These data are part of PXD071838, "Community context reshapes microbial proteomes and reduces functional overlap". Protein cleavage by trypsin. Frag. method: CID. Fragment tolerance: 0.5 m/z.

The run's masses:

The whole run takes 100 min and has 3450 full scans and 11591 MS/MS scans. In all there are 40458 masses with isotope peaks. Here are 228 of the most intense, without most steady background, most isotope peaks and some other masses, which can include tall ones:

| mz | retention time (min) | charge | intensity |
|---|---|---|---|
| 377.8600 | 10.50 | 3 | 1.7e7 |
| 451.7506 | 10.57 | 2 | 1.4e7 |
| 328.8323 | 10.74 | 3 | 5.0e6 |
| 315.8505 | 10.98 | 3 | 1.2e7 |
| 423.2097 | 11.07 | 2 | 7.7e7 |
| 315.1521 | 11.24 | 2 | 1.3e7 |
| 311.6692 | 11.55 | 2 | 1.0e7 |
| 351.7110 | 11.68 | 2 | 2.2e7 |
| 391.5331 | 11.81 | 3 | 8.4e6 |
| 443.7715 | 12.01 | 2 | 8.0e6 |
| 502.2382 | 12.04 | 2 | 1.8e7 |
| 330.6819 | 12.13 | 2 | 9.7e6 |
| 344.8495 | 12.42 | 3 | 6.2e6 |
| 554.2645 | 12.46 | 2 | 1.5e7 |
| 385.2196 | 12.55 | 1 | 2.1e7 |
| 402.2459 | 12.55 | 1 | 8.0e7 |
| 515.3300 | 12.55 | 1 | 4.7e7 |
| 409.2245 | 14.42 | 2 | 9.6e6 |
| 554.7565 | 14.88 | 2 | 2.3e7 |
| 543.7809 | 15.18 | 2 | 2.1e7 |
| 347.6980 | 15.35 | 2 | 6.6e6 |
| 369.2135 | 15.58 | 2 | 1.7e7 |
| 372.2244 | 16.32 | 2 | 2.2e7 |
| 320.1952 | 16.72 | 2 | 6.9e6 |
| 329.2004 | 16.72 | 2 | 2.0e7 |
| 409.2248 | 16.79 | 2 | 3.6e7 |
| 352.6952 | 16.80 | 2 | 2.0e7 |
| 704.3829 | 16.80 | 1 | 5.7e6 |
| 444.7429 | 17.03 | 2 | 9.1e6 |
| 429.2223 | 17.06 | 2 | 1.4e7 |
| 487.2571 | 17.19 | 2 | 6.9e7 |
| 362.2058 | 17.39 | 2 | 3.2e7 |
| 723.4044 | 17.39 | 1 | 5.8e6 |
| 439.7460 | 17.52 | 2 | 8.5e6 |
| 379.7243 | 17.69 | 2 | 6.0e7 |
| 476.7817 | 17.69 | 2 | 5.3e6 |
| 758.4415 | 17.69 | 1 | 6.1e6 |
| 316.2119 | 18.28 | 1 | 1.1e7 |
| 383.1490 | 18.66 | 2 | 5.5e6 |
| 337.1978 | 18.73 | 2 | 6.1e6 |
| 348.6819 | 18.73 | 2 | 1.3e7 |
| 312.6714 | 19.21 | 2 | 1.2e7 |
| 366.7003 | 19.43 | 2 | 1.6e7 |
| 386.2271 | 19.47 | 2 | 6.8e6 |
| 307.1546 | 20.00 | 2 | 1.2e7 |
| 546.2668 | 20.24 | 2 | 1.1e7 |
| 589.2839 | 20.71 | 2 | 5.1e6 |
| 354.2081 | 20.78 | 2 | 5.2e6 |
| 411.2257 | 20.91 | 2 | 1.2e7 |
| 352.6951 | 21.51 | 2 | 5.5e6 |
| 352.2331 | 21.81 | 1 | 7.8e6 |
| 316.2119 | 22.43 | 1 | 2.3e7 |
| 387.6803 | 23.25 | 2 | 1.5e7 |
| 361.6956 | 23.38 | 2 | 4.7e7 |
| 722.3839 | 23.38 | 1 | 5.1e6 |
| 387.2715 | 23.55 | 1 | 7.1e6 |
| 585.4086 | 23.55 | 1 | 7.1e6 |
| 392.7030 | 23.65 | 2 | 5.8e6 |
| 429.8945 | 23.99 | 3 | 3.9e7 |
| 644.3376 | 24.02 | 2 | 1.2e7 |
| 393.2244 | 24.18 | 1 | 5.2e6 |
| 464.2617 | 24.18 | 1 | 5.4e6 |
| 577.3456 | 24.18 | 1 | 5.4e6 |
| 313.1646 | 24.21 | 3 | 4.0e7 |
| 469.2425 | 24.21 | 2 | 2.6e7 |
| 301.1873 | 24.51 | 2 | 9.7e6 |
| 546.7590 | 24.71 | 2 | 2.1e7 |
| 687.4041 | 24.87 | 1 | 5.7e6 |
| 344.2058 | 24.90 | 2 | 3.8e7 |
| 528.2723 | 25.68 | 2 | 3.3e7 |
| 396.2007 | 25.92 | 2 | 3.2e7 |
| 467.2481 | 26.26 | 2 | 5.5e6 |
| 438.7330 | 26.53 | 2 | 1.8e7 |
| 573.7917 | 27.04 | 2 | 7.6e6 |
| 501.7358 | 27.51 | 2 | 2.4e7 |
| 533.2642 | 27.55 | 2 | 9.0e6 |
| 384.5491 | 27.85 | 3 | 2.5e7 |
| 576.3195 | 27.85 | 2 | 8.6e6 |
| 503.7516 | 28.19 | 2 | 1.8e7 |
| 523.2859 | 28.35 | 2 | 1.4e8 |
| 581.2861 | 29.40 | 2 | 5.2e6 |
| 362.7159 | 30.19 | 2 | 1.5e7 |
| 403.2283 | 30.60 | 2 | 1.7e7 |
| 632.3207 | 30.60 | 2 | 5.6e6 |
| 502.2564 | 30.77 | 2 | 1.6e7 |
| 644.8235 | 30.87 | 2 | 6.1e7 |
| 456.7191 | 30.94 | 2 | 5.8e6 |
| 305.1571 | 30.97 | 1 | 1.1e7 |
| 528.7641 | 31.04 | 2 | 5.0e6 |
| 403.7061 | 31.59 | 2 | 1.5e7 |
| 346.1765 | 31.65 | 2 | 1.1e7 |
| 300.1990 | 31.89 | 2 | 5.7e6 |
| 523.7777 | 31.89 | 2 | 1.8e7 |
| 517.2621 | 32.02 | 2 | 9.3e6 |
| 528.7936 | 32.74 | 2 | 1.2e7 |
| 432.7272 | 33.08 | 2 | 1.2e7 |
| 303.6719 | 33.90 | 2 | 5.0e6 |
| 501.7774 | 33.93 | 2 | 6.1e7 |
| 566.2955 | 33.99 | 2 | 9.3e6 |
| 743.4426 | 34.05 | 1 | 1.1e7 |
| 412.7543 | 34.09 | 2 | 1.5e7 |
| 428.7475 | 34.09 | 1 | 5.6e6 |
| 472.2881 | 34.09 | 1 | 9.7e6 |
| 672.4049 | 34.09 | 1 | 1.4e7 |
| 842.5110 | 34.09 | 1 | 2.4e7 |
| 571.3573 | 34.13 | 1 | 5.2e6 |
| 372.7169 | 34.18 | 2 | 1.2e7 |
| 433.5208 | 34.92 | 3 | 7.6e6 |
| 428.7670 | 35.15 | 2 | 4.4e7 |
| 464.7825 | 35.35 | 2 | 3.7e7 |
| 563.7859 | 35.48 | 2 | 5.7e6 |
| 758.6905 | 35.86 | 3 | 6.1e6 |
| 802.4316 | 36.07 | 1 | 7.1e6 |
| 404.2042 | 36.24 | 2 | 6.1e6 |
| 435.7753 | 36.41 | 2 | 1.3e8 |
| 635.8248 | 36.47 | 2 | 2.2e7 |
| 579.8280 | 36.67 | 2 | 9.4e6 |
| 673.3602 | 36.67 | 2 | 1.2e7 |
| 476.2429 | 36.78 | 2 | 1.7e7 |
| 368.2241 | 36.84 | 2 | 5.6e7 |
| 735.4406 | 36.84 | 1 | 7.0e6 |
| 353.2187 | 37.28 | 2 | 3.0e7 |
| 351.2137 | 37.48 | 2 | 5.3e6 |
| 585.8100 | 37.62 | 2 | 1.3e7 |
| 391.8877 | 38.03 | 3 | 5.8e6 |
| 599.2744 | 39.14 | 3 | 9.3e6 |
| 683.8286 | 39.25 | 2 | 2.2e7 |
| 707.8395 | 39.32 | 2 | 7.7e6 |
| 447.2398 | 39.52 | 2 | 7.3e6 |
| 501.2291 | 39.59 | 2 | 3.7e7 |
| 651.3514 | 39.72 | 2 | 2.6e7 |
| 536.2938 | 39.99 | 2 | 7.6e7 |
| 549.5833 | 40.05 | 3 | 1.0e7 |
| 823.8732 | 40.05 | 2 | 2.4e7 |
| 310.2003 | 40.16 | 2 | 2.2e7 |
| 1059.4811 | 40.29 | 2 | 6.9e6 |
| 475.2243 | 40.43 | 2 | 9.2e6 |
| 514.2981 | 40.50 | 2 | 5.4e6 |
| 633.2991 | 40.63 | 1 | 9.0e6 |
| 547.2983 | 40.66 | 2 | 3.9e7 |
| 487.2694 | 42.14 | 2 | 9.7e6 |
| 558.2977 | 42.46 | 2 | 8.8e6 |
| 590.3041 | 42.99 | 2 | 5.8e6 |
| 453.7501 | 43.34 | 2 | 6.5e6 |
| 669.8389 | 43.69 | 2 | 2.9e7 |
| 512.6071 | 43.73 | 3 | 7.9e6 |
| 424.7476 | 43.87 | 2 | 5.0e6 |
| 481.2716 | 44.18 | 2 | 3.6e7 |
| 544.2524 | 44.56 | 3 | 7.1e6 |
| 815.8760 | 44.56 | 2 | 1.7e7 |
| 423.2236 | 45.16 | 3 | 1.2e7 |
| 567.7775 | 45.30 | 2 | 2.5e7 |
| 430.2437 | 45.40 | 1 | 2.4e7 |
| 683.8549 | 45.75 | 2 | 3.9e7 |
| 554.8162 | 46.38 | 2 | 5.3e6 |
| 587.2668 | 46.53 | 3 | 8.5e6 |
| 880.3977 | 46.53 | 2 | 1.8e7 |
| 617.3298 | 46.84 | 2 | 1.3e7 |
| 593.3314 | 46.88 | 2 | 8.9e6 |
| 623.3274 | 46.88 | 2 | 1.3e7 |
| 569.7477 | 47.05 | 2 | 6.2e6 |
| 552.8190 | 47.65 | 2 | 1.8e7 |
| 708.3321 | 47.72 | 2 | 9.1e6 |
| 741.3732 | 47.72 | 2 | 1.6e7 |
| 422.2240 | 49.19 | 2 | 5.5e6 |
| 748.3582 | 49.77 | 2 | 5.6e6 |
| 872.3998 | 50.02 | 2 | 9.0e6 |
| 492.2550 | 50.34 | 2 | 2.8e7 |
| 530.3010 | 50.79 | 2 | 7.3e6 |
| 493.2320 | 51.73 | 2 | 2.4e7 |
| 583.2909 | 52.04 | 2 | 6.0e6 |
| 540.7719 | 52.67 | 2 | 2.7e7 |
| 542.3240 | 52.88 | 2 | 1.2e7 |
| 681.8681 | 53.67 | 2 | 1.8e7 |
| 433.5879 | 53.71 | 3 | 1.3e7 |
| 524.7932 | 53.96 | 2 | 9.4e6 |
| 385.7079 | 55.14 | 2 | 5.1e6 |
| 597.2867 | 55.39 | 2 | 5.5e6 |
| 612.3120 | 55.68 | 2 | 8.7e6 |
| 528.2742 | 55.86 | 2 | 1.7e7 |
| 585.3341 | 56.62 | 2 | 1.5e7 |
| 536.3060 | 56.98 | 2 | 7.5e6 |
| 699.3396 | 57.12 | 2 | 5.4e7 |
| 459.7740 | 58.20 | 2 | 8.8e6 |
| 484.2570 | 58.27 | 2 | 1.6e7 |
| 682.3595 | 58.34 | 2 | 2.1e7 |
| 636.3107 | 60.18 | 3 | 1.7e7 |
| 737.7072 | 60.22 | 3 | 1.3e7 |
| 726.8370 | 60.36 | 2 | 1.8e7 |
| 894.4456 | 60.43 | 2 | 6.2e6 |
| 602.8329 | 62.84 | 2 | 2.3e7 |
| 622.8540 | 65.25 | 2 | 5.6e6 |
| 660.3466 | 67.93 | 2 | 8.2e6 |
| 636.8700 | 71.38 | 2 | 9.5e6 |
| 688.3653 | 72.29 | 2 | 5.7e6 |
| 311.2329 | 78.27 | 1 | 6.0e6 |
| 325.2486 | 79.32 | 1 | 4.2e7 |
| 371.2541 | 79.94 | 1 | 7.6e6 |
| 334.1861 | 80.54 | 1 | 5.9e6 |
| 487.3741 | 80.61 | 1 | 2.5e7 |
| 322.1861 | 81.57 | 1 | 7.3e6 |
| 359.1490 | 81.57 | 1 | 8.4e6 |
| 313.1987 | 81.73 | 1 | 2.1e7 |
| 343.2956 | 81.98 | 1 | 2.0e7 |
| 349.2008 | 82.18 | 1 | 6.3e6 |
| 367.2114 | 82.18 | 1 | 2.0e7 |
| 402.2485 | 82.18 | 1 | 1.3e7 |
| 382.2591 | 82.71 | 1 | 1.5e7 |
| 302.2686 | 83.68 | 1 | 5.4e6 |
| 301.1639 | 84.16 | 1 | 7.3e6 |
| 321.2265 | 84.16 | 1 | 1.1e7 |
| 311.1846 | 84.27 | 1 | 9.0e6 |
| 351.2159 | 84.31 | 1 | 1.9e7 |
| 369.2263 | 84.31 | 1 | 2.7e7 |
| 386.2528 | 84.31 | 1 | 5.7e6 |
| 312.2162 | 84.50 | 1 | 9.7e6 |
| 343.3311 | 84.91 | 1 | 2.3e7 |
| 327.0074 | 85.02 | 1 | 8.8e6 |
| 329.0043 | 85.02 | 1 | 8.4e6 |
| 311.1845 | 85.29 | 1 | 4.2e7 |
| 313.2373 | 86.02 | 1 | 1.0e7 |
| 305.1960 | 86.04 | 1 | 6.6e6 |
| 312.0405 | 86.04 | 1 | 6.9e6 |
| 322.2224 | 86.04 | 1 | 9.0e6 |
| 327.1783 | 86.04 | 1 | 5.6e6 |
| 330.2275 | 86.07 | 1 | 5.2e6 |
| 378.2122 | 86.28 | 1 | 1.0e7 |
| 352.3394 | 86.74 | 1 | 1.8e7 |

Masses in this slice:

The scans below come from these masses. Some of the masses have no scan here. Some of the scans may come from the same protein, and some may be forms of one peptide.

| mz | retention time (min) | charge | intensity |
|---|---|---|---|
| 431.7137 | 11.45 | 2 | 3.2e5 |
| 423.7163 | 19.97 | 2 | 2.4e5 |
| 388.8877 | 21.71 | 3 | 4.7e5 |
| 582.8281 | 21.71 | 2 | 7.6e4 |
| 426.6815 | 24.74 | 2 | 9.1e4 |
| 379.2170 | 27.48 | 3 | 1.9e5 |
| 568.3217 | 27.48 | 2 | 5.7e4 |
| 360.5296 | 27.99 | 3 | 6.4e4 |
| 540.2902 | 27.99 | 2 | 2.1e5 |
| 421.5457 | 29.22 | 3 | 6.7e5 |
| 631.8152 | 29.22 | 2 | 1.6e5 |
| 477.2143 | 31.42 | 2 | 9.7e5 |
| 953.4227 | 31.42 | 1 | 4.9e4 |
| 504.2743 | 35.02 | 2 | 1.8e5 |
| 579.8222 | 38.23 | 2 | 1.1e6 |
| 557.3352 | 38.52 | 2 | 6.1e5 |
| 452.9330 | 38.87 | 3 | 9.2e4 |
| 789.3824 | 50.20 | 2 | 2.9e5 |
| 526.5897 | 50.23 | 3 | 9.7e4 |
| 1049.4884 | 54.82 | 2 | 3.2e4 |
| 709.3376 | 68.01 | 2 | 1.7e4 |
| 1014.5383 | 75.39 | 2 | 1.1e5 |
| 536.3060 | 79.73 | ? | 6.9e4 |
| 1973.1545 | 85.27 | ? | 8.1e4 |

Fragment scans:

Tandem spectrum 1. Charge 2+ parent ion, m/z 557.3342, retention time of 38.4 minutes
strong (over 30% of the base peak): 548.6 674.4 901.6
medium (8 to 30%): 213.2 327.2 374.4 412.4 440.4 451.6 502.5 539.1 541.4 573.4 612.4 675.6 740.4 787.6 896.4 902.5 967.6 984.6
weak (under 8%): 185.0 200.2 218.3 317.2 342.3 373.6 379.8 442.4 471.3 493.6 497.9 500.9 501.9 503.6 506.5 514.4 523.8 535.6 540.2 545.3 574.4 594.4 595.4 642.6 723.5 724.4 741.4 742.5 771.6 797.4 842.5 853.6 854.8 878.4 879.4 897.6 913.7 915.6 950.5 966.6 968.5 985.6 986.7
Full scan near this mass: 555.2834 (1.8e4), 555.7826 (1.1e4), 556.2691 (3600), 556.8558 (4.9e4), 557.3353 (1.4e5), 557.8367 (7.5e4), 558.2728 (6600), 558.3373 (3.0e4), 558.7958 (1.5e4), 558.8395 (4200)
Possible sequences:
1) LVNLTAQGVAK (0.99)
Peak assignments:
200.2	y2-H2O+
213.2	b2+
218.3	y2+
317.2	y3+
327.2	b3+
374.4	y4+
412.4	a4+
440.4	b4+
451.6	y9++
500.9	y10++
502.5	y5+
503.6	y5+ M+1
541.4	b5+
548.6	precursor-H2O++
573.4	y6+
574.4	y6+ M+1
594.4	b6-H2O+
612.4	b6+
674.4	y7+
675.6	y7+ M+1
723.5	b7-NH3+
740.4	b7+
741.4	b7+ M+1
787.6	y8+
797.4	b8+
879.4	b9-NH3+
896.4	b9+
897.6	b9+ M+1
901.6	y9+
902.5	y9+ M+1
950.5	b10-NH3+
967.6	b10+
968.5	b10+ M+1

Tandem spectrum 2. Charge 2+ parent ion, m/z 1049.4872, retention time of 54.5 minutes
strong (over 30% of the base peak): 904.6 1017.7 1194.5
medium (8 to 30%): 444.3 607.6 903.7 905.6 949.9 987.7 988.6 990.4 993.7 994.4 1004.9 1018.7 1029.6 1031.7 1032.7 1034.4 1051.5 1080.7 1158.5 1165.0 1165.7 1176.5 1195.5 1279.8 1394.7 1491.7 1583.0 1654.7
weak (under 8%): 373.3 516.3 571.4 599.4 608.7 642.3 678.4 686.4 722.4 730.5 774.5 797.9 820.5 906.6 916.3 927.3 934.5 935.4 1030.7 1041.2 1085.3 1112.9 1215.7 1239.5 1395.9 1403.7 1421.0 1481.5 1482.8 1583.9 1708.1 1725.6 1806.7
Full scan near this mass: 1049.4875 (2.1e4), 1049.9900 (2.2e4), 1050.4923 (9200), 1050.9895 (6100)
Possible sequences:
1) LSEGETSDDIM(ox)PEAYAVVR (0.99)
Peak assignments:
373.3	y3+
444.3	y4+
516.3	b5+
599.4	b6-H2O+
607.6	y5+
608.7	y5+ M+1
678.4	y6+
686.4	b7-H2O+
904.6	y8+
905.6	y8+ M+1
916.3	b9-H2O+
934.5	b9+
1029.6	b10-H2O+
1030.7	b10-H2O+ M+1
1034.4	y9-NH3+
1051.5	y9+
1176.5	b11-H2O+
1194.5	b11+
1195.5	b11+ M+1
1279.8	y11+
1394.7	y12+
1403.7	b13-NH3+
1491.7	b14+
1583.0	y14+
1583.9	y14+ M+1
1654.7	b15+
1725.6	b16+
1806.7	b17-H2O+

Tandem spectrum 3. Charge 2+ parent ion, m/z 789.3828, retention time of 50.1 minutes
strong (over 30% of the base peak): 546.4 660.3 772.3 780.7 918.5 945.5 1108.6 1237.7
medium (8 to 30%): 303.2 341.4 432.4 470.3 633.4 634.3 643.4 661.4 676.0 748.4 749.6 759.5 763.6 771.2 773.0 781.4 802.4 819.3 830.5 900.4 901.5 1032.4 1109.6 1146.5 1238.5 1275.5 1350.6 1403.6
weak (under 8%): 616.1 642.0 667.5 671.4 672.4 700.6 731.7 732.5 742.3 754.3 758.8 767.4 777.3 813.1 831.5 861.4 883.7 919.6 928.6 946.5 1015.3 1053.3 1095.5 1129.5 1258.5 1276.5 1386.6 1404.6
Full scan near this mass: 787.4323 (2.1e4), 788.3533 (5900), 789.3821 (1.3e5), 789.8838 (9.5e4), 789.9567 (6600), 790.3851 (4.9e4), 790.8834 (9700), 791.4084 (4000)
Possible sequences:
1) NLLEYDAVNNEQR (0.99)
Peak assignments:
303.2	y2+
341.4	b3+
432.4	y3+
470.3	b4+
546.4	y4+
633.4	b5+
634.3	b5+ M+1
643.4	y5-NH3+
660.3	y5+
661.4	y5+ M+1
676.0	y11++
742.3	y6-NH3+
748.4	b6+
759.5	y6+
780.7	precursor-H2O++
802.4	b7-NH3+
819.3	b7+
830.5	y7+
831.5	y7+ M+1
900.4	b8-H2O+
901.5	b8-NH3+
918.5	b8+
919.6	b8+ M+1
928.6	y8-NH3+
945.5	y8+
946.5	y8+ M+1
1032.4	b9+
1108.6	y9+
1109.6	y9+ M+1
1129.5	b10-NH3+
1146.5	b10+
1237.7	y10+
1238.5	y10+ M+1
1275.5	b11+
1276.5	b11+ M+1
1350.6	y11+
1386.6	b12-NH3+
1403.6	b12+
1404.6	b12+ M+1

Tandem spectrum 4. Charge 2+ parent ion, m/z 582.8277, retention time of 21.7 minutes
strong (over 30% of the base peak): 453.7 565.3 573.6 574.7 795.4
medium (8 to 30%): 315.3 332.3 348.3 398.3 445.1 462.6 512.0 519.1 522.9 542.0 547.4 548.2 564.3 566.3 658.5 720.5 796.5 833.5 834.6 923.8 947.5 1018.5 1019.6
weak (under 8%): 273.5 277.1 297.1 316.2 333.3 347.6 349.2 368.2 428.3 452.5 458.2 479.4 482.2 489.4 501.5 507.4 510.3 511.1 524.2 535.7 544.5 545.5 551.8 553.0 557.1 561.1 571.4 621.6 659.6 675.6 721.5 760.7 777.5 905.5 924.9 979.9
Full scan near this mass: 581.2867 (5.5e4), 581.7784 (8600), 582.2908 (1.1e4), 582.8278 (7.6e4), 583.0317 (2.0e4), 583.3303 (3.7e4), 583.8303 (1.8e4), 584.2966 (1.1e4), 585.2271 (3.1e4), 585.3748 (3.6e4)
Possible sequences:
1) AGIQHNVLNAK (0.99)
Peak assignments:
315.3	y3-NH3+
332.3	y3+
398.3	y7++
428.3	y4-NH3+
445.1	y4+
462.6	y8++
479.4	a5+
489.4	b5-H2O+
507.4	b5+
519.1	y9++
544.5	y5+
547.4	y10++
573.6	precursor-H2O++
621.6	b6+
658.5	y6+
659.6	y6+ M+1
720.5	b7+
721.5	b7+ M+1
777.5	y7-H2O+
795.4	y7+
796.5	y7+ M+1
833.5	b8+
834.6	b8+ M+1
923.8	y8+
924.9	y8+ M+1
947.5	b9+
1018.5	b10+
1019.6	y9-NH3+

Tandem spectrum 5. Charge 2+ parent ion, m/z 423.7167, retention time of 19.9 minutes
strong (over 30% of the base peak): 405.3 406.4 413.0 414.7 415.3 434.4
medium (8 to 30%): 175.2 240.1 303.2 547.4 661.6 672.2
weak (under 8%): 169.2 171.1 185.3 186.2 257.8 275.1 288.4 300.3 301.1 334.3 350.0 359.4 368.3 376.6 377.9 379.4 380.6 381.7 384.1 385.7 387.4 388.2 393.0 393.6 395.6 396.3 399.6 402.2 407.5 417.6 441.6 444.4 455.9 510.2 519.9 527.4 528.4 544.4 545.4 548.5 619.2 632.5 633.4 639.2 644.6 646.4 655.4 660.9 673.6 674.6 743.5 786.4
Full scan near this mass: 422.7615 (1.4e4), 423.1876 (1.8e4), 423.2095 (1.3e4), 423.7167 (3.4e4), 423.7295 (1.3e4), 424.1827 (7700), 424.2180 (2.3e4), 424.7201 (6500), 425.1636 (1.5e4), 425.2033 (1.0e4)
Possible sequences:
1) ANNLMQR (0.90)
Peak assignments:
169.2	b2-NH3+
175.2	y1+
186.2	b2+
300.3	b3+
303.2	y2+
396.3	b4-NH3+
413.0	b4+
414.7	precursor-H2O++
434.4	y3+
527.4	b5-NH3+
544.4	b5+
547.4	y4+
548.5	y4+ M+1
655.4	b6-NH3+
661.6	y5+
672.2	b6+

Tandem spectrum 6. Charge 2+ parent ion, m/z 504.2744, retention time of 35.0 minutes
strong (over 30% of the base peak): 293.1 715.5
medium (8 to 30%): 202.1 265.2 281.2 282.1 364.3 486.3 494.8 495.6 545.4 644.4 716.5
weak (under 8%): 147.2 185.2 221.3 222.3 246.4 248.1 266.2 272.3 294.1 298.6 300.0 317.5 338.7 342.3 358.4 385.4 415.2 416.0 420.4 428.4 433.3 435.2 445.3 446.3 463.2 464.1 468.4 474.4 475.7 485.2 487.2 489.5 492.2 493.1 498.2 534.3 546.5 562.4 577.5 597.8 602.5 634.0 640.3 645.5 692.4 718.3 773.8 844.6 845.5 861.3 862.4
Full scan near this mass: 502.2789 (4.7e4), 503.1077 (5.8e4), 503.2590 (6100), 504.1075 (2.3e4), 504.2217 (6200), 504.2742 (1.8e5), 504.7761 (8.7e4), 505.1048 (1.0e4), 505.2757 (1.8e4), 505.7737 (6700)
Possible sequences:
1) YEAVVEAVK (0.99)
Peak assignments:
265.2	a2+
293.1	b2+
358.4	y7++
364.3	b3+
435.2	a4+
445.3	b4-H2O+
446.3	y4+
463.2	b4+
464.1	b4+ M+1
495.6	precursor-H2O++
545.4	y5+
546.5	y5+ M+1
644.4	y6+
645.5	y6+ M+1
715.5	y7+
716.5	y7+ M+1
844.6	y8+
845.5	y8+ M+1
861.3	b8+
862.4	b8+ M+1

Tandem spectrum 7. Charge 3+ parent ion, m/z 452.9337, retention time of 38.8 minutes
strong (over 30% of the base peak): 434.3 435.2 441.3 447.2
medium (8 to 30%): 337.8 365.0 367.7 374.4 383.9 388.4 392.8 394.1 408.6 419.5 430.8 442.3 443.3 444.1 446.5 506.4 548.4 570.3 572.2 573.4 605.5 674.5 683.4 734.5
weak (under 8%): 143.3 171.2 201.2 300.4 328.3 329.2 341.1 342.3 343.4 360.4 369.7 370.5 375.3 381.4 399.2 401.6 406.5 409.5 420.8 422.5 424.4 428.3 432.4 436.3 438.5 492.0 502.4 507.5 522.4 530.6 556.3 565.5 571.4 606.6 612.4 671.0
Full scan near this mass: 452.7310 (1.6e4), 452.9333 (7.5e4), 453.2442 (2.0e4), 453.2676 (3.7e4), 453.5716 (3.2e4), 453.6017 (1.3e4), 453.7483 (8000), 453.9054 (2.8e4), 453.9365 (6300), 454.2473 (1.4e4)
Against scan 1, this peptide measures about 243.13 Da heavier. The peaks in common include scan 1's y4+, y5+, y6+ and y7+. Shifted by that mass: that scan's b4+ to 683.4 (b6+ here).
Possible sequences:
1) DKLVNLTAQGVAK (0.70)
Peak assignments:
337.8	y7++
342.3	b6++
374.4	y4+
383.9	b7-H2O++
392.8	b7++
419.5	b8-H2O++
447.2	precursor-H2O+++
502.4	y5+
570.3	b5+ or b11++
573.4	y6+
674.5	y7+
683.4	b6+

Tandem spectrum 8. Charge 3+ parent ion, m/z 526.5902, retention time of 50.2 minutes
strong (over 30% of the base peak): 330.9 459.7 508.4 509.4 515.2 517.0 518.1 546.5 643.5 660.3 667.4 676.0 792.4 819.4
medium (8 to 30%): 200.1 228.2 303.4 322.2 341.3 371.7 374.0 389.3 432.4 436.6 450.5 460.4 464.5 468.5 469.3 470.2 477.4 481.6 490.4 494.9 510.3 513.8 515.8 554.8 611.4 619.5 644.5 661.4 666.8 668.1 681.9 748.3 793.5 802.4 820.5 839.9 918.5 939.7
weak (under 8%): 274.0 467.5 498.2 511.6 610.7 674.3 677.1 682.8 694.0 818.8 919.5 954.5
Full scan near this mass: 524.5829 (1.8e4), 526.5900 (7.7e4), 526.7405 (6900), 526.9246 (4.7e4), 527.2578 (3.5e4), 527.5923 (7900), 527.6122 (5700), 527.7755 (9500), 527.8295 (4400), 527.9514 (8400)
Same neutral mass as scan 3, in a different charge state and at about the same time. The peaks in common include scan 3's b3+, b4+, b7+, b8+, y3+, y5+ and y11++.
Possible sequences:
1) NLLEYDAVNNEQR (0.99)
Peak assignments:
200.1	a2+
228.2	b2+
330.9	y5++
341.3	b3+
432.4	y3+
459.7	b8++
470.2	b4+
517.0	b9++
554.8	y9++
619.5	y10++
660.3	y5+
661.4	y5+ M+1
676.0	y11++
819.4	b7+
820.5	b7+ M+1
918.5	b8+
919.5	b8+ M+1

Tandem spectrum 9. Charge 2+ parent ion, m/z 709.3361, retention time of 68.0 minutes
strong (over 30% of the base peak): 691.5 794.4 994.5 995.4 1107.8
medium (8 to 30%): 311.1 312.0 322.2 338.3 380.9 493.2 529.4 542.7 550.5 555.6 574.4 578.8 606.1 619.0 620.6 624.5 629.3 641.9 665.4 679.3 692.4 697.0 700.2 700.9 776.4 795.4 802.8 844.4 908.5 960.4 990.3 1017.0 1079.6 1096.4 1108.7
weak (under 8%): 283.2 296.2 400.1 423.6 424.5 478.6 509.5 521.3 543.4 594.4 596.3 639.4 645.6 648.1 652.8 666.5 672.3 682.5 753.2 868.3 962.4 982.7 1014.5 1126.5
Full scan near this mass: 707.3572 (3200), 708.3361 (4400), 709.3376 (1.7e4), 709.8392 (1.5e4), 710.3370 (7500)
Possible sequences:
1) FYISLEDDLM(ox)R (0.95)
Peak assignments:
283.2	a2+
311.1	b2+
322.2	y2+
424.5	b3+
550.5	y4+
624.5	b5+
665.4	y5+
666.5	y5+ M+1
700.2	precursor-H2O++
776.4	y6-H2O+
794.4	y6+
795.4	y6+ M+1
994.5	y8+
995.4	y8+ M+1
1096.4	b9+
1107.8	y9+
1108.7	y9+ M+1

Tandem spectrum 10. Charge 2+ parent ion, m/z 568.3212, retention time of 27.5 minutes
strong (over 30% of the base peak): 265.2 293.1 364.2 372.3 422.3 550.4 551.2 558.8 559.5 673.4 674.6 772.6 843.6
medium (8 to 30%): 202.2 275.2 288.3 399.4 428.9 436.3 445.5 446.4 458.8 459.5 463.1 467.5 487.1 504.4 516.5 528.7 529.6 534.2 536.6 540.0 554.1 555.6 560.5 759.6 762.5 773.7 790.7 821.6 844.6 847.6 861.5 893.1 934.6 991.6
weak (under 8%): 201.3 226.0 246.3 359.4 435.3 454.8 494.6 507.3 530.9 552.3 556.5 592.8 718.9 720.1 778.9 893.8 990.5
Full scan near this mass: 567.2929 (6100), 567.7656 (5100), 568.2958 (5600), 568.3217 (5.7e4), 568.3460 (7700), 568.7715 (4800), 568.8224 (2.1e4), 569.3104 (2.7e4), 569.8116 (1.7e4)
Relative to scan 6, the neutral mass is about 128.09 Da heavier. The peaks in common include scan 6's b2+, b3+, b4+ and b8+. Moved by the same mass, divided by the ion's charge: scan 6's y5+ to 673.4 (y6+ here), y6+ to 772.6 (y7+ here), y7+ to 843.6 (y8+ here), y7++ to 422.3 (y8++ here).
Possible sequences:
1) YEAVVEAVKK (0.99)
Peak assignments:
265.2	a2+
275.2	b2-H2O+ or y2+
293.1	b2+
364.2	b3+
422.3	y8++
435.3	a4+
463.1	b4+
559.5	precursor-H2O++
673.4	y6+
674.6	y6+ M+1
762.5	b7+
772.6	y7+
773.7	y7+ M+1
843.6	y8+
844.6	y8+ M+1
861.5	b8+

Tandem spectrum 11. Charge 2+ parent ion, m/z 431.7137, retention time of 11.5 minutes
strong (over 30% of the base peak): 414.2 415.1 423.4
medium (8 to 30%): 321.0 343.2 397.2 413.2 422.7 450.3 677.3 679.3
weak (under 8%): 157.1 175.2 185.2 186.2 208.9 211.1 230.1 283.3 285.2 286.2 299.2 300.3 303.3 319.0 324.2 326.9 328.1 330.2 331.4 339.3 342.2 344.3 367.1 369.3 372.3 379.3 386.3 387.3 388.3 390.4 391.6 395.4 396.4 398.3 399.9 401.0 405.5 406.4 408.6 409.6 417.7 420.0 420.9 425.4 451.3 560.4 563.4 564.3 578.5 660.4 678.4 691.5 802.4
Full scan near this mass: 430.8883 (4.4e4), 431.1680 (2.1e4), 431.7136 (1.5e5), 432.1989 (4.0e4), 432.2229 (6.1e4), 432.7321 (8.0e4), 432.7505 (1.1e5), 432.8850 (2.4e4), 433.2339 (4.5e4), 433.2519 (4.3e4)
Relative to scan 5, this peptide measures about 15.99 Da heavier. The peaks in common include scan 5's b2+, b4+, y1+ and y2+. Shifted by that mass: that scan's y3+ to 450.3, y4+ to 563.4, y5+ to 677.3.
Possible sequences:
1) ANNLM(ox)QR (0.90)
Peak assignments:
157.1	y1-H2O+
175.2	y1+
186.2	b2+
303.3	y2+
339.3	y5++
395.4	b4-H2O+
413.2	b4+
422.7	precursor-H2O++
450.3	y3+
451.3	y3+ M+1
563.4	y4+
564.3	y4+ M+1
677.3	y5+
678.4	y5+ M+1

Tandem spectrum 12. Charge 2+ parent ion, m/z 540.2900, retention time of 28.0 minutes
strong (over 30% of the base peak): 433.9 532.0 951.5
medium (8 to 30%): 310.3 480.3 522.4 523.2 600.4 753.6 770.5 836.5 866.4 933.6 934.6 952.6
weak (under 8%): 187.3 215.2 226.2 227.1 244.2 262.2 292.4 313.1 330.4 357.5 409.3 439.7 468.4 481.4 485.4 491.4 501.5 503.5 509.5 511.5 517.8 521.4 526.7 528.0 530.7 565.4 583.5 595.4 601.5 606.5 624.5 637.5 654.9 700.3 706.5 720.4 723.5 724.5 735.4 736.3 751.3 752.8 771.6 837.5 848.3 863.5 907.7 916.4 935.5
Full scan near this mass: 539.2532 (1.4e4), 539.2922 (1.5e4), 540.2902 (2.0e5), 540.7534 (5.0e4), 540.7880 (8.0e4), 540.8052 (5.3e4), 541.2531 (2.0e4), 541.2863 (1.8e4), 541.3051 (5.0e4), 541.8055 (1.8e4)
Possible sequences:
1) KDLQDAVYK (0.99)
Peak assignments:
226.2	b2-H2O+
310.3	y2+
409.3	y3+
468.4	b4-NH3+
480.3	y4+
481.4	y4+ M+1
485.4	b4+
583.5	b5-NH3+
595.4	y5+
600.4	b5+
601.5	b5+ M+1
723.5	y6+
724.5	y6+ M+1
753.6	b7-NH3+
770.5	b7+
771.6	b7+ M+1
836.5	y7+
837.5	y7+ M+1
933.6	b8+
951.5	y8+
952.6	y8+ M+1

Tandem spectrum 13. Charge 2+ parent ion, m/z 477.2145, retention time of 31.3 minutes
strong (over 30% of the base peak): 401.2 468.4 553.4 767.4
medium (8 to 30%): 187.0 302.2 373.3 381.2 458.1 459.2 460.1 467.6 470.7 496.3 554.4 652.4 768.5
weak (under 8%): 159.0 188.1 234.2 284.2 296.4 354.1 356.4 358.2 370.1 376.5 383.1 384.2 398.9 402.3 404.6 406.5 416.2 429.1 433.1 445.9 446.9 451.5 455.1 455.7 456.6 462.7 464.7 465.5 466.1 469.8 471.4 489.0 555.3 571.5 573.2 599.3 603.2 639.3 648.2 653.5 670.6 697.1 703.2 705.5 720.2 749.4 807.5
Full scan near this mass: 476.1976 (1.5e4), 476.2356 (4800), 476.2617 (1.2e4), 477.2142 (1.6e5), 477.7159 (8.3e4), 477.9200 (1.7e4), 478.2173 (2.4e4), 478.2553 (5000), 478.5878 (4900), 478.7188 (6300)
Possible sequences:
1) GEDVGDFSK (0.99)
Peak assignments:
159.0	a2+
187.0	b2+
234.2	y2+
302.2	b3+
373.3	a4+
381.2	y3+
383.1	b4-H2O+
401.2	b4+
402.3	b4+ M+1
458.1	b5+
468.4	precursor-H2O++
496.3	y4+
553.4	y5+
554.4	y5+ M+1
573.2	b6+
652.4	y6+
653.5	y6+ M+1
720.2	b7+
767.4	y7+
768.5	y7+ M+1
807.5	b8+

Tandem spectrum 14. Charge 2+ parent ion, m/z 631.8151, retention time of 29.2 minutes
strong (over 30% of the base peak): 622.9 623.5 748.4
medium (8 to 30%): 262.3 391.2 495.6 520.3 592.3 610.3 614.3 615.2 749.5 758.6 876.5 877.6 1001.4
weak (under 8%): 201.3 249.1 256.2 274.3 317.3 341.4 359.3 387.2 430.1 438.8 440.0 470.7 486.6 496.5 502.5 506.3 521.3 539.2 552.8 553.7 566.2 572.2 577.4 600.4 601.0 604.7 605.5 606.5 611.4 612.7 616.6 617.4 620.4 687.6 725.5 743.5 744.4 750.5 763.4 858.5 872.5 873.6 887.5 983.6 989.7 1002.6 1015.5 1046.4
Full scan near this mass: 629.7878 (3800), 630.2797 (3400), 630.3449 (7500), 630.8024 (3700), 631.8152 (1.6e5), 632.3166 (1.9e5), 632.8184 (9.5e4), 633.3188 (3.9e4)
Possible sequences:
1) GTDIKLDEESR (0.99)
Peak assignments:
256.2	b3-H2O+
262.3	y2+
274.3	b3+
359.3	a4+
387.2	b4+
391.2	y3+
438.8	y7++
495.6	y8++
520.3	y4+
521.3	y4+ M+1
552.8	y9++
622.9	precursor-H2O++
725.5	b7-H2O+
743.5	b7+
748.4	y6+
749.5	y6+ M+1
858.5	y7-H2O+
872.5	b8+
873.6	b8+ M+1
876.5	y7+
877.6	y7+ M+1
983.6	b9-H2O+
1001.4	b9+
1002.6	b9+ M+1

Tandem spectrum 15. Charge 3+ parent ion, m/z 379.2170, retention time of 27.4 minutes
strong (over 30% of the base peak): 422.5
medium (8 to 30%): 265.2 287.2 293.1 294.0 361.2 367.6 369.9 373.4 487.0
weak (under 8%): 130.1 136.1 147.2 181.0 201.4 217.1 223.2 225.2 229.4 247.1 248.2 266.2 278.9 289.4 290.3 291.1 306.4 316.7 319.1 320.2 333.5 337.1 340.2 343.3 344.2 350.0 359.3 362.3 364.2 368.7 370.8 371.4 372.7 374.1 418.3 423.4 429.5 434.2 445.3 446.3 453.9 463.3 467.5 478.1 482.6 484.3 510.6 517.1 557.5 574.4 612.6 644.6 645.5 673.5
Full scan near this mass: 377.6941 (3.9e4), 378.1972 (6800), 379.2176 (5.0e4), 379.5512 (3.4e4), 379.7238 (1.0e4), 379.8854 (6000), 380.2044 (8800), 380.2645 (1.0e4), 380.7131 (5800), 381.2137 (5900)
The same neutral mass as scan 10, in a different charge state and at about the same time. Shared peaks include that scan's b2+, b3+, b4+ and y8++.
Possible sequences:
1) YEAVVEAVKK (0.99)
Peak assignments:
147.2	y1+
265.2	a2+
293.1	b2+
364.2	b3+
373.4	precursor-H2O+++
422.5	y8++
463.3	b4+
487.0	y9++
574.4	y5+

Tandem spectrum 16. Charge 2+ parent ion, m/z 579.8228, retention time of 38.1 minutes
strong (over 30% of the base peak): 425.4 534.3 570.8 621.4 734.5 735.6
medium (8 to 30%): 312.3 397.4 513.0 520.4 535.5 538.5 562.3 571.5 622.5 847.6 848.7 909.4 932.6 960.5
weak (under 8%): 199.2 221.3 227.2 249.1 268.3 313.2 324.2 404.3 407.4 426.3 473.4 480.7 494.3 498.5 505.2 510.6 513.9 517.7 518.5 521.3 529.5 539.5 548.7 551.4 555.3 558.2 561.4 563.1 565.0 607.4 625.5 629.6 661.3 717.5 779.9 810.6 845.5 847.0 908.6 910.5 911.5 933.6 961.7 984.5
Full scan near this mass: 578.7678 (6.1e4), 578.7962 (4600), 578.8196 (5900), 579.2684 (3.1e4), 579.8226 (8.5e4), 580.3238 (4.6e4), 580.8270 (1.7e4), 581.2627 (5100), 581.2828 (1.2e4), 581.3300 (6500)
Possible sequences:
1) TPLIISGQSDK (0.99)
Peak assignments:
199.2	b2+
312.3	b3+
397.4	a4+
407.4	b4-H2O+
425.4	b4+
426.3	b4+ M+1
520.4	b5-H2O+ or y10-H2O++
534.3	y5+
535.5	y5+ M+1
538.5	b5+
539.5	b5+ M+1
570.8	precursor-H2O++
607.4	b6-H2O+
621.4	y6+
622.5	y6+ M+1
625.5	b6+
717.5	y7-NH3+
734.5	y7+
735.6	y7+ M+1
810.6	b8+
847.6	y8+
848.7	y8+ M+1
960.5	y9+
961.7	y9+ M+1

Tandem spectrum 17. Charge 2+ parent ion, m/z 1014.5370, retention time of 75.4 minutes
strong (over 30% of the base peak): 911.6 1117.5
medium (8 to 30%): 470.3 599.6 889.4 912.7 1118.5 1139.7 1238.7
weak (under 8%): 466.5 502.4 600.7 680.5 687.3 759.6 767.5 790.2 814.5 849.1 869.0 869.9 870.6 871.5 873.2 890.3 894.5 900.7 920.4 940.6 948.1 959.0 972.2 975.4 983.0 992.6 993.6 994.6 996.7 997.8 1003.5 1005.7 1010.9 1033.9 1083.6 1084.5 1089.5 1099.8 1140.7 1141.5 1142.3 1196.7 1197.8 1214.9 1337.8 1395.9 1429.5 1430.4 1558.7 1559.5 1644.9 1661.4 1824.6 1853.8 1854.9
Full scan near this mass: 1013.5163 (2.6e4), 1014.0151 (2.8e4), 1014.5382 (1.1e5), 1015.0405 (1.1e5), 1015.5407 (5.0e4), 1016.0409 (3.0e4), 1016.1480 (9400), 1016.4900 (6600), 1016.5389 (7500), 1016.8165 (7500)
Possible sequences:
1) DIYALDVVEVPTNEPVVR (0.99)
Peak assignments:
470.3	y4+
599.6	y5+
600.7	y5+ M+1
814.5	y7+
871.5	b8-H2O+
889.4	b8+
890.3	b8+ M+1
894.5	y8-NH3+
911.6	y8+
912.7	y8+ M+1
992.6	y9-H2O+
1005.7	precursor-H2O++
1089.5	a10+
1099.8	b10-H2O+
1117.5	b10+
1118.5	b10+ M+1
1139.7	y10+
1140.7	y10+ M+1
1214.9	b11+
1238.7	y11+
1558.7	b14+
1559.5	b14+ M+1
1853.8	b17+
1854.9	b17+ M+1

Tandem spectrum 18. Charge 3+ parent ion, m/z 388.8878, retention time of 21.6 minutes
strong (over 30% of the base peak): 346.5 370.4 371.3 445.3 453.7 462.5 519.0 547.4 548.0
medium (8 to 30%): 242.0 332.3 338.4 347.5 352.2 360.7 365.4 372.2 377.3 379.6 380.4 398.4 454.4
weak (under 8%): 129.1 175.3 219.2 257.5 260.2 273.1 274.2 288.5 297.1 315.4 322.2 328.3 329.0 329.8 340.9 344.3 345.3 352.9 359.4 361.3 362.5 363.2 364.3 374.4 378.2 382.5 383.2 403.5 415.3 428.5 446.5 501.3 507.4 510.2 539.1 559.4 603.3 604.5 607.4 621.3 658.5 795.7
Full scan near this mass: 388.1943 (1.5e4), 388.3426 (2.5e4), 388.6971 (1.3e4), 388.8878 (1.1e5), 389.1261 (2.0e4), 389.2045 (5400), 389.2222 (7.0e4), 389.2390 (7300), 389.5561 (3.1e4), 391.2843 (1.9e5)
Same neutral mass as scan 4, in a different charge state and at about the same time. The peaks in common include that scan's b6+, y3+, y4+, y6+, y7++, y8++, y9++ and y10++.
Possible sequences:
1) AGIQHNVLNAK (0.99)
Peak assignments:
242.0	b3+
332.3	y3+
346.5	y9+++
360.7	b7++
365.4	y10+++
370.4	b4+
398.4	y7++
445.3	y4+
446.5	y4+ M+1
462.5	y8++
507.4	b5+
519.0	y9++
547.4	y10++
621.3	b6+
658.5	y6+

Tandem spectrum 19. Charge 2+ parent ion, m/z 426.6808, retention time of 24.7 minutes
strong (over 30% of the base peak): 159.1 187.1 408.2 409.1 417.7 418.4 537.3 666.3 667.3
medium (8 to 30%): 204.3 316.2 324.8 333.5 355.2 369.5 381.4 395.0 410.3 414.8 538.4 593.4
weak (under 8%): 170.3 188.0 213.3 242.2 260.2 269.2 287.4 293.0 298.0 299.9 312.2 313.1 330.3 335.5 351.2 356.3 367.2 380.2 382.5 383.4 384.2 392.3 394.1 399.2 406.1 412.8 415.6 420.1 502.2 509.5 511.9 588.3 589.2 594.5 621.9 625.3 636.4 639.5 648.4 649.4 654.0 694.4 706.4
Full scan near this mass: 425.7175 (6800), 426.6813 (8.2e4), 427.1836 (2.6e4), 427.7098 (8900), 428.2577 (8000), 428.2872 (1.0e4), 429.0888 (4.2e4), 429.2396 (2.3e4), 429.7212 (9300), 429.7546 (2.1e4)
Possible sequences:
1) DAEWM(ox)GK (0.90)
Peak assignments:
187.1	b2+
204.3	y2+
316.2	b3+
324.8	y5-H2O++
333.5	y5++
351.2	y3+
369.5	y6++
417.7	precursor-H2O++
502.2	b4+
537.3	y4+
538.4	y4+ M+1
666.3	y5+
667.3	y5+ M+1

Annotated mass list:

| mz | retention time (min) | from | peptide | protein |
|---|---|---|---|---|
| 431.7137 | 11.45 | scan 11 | ANNLM(ox)QR | secA |
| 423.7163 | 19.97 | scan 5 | ANNLMQR | secA |
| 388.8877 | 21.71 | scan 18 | AGIQHNVLNAK | secA |
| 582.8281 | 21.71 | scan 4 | AGIQHNVLNAK | secA |
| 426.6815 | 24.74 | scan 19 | DAEWM(ox)GK | secA |
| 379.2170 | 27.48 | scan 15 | YEAVVEAVKK | secA |
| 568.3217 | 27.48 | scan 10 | YEAVVEAVKK | secA |
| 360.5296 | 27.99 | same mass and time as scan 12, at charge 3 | KDLQDAVYK | secA |
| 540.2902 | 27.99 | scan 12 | KDLQDAVYK | secA |
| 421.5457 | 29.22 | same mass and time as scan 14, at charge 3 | GTDIKLDEESR | secA |
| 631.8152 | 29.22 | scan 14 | GTDIKLDEESR | secA |
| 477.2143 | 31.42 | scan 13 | GEDVGDFSK | secA |
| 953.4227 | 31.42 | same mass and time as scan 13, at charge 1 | GEDVGDFSK | secA |
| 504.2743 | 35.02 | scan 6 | YEAVVEAVK | secA |
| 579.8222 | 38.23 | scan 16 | TPLIISGQSDK | secA |
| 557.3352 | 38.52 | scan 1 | LVNLTAQGVAK | secA |
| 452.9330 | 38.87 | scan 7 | DKLVNLTAQGVAK (uncertain) | secA, if the peptide is right |
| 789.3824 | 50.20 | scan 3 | NLLEYDAVNNEQR | secA |
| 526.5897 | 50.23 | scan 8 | NLLEYDAVNNEQR | secA |
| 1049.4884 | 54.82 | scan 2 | LSEGETSDDIM(ox)PEAYAVVR | secA |
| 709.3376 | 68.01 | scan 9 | FYISLEDDLM(ox)R | secA |
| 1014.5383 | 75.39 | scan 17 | DIYALDVVEVPTNEPVVR | secA |
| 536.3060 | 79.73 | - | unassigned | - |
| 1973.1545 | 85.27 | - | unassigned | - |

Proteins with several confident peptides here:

- Scans 1, 2, 3, 4, 5, 6, 8, 9, 10, 11, 12, 13, 14, 15, 16, 17, 18 and 19: 14 peptides of Protein translocase subunit SecA (secA, A0A1M5ZS08, Butyrivibrio fibrisolvens). These scans cover residues 52-70, 137-143, 219-229, 247-255, 278-288, 316-322, 403-429, 435-444, 472-482, 510-520, 557-567 and 615-627 of its 858 residues. Scan 7 may belong here too.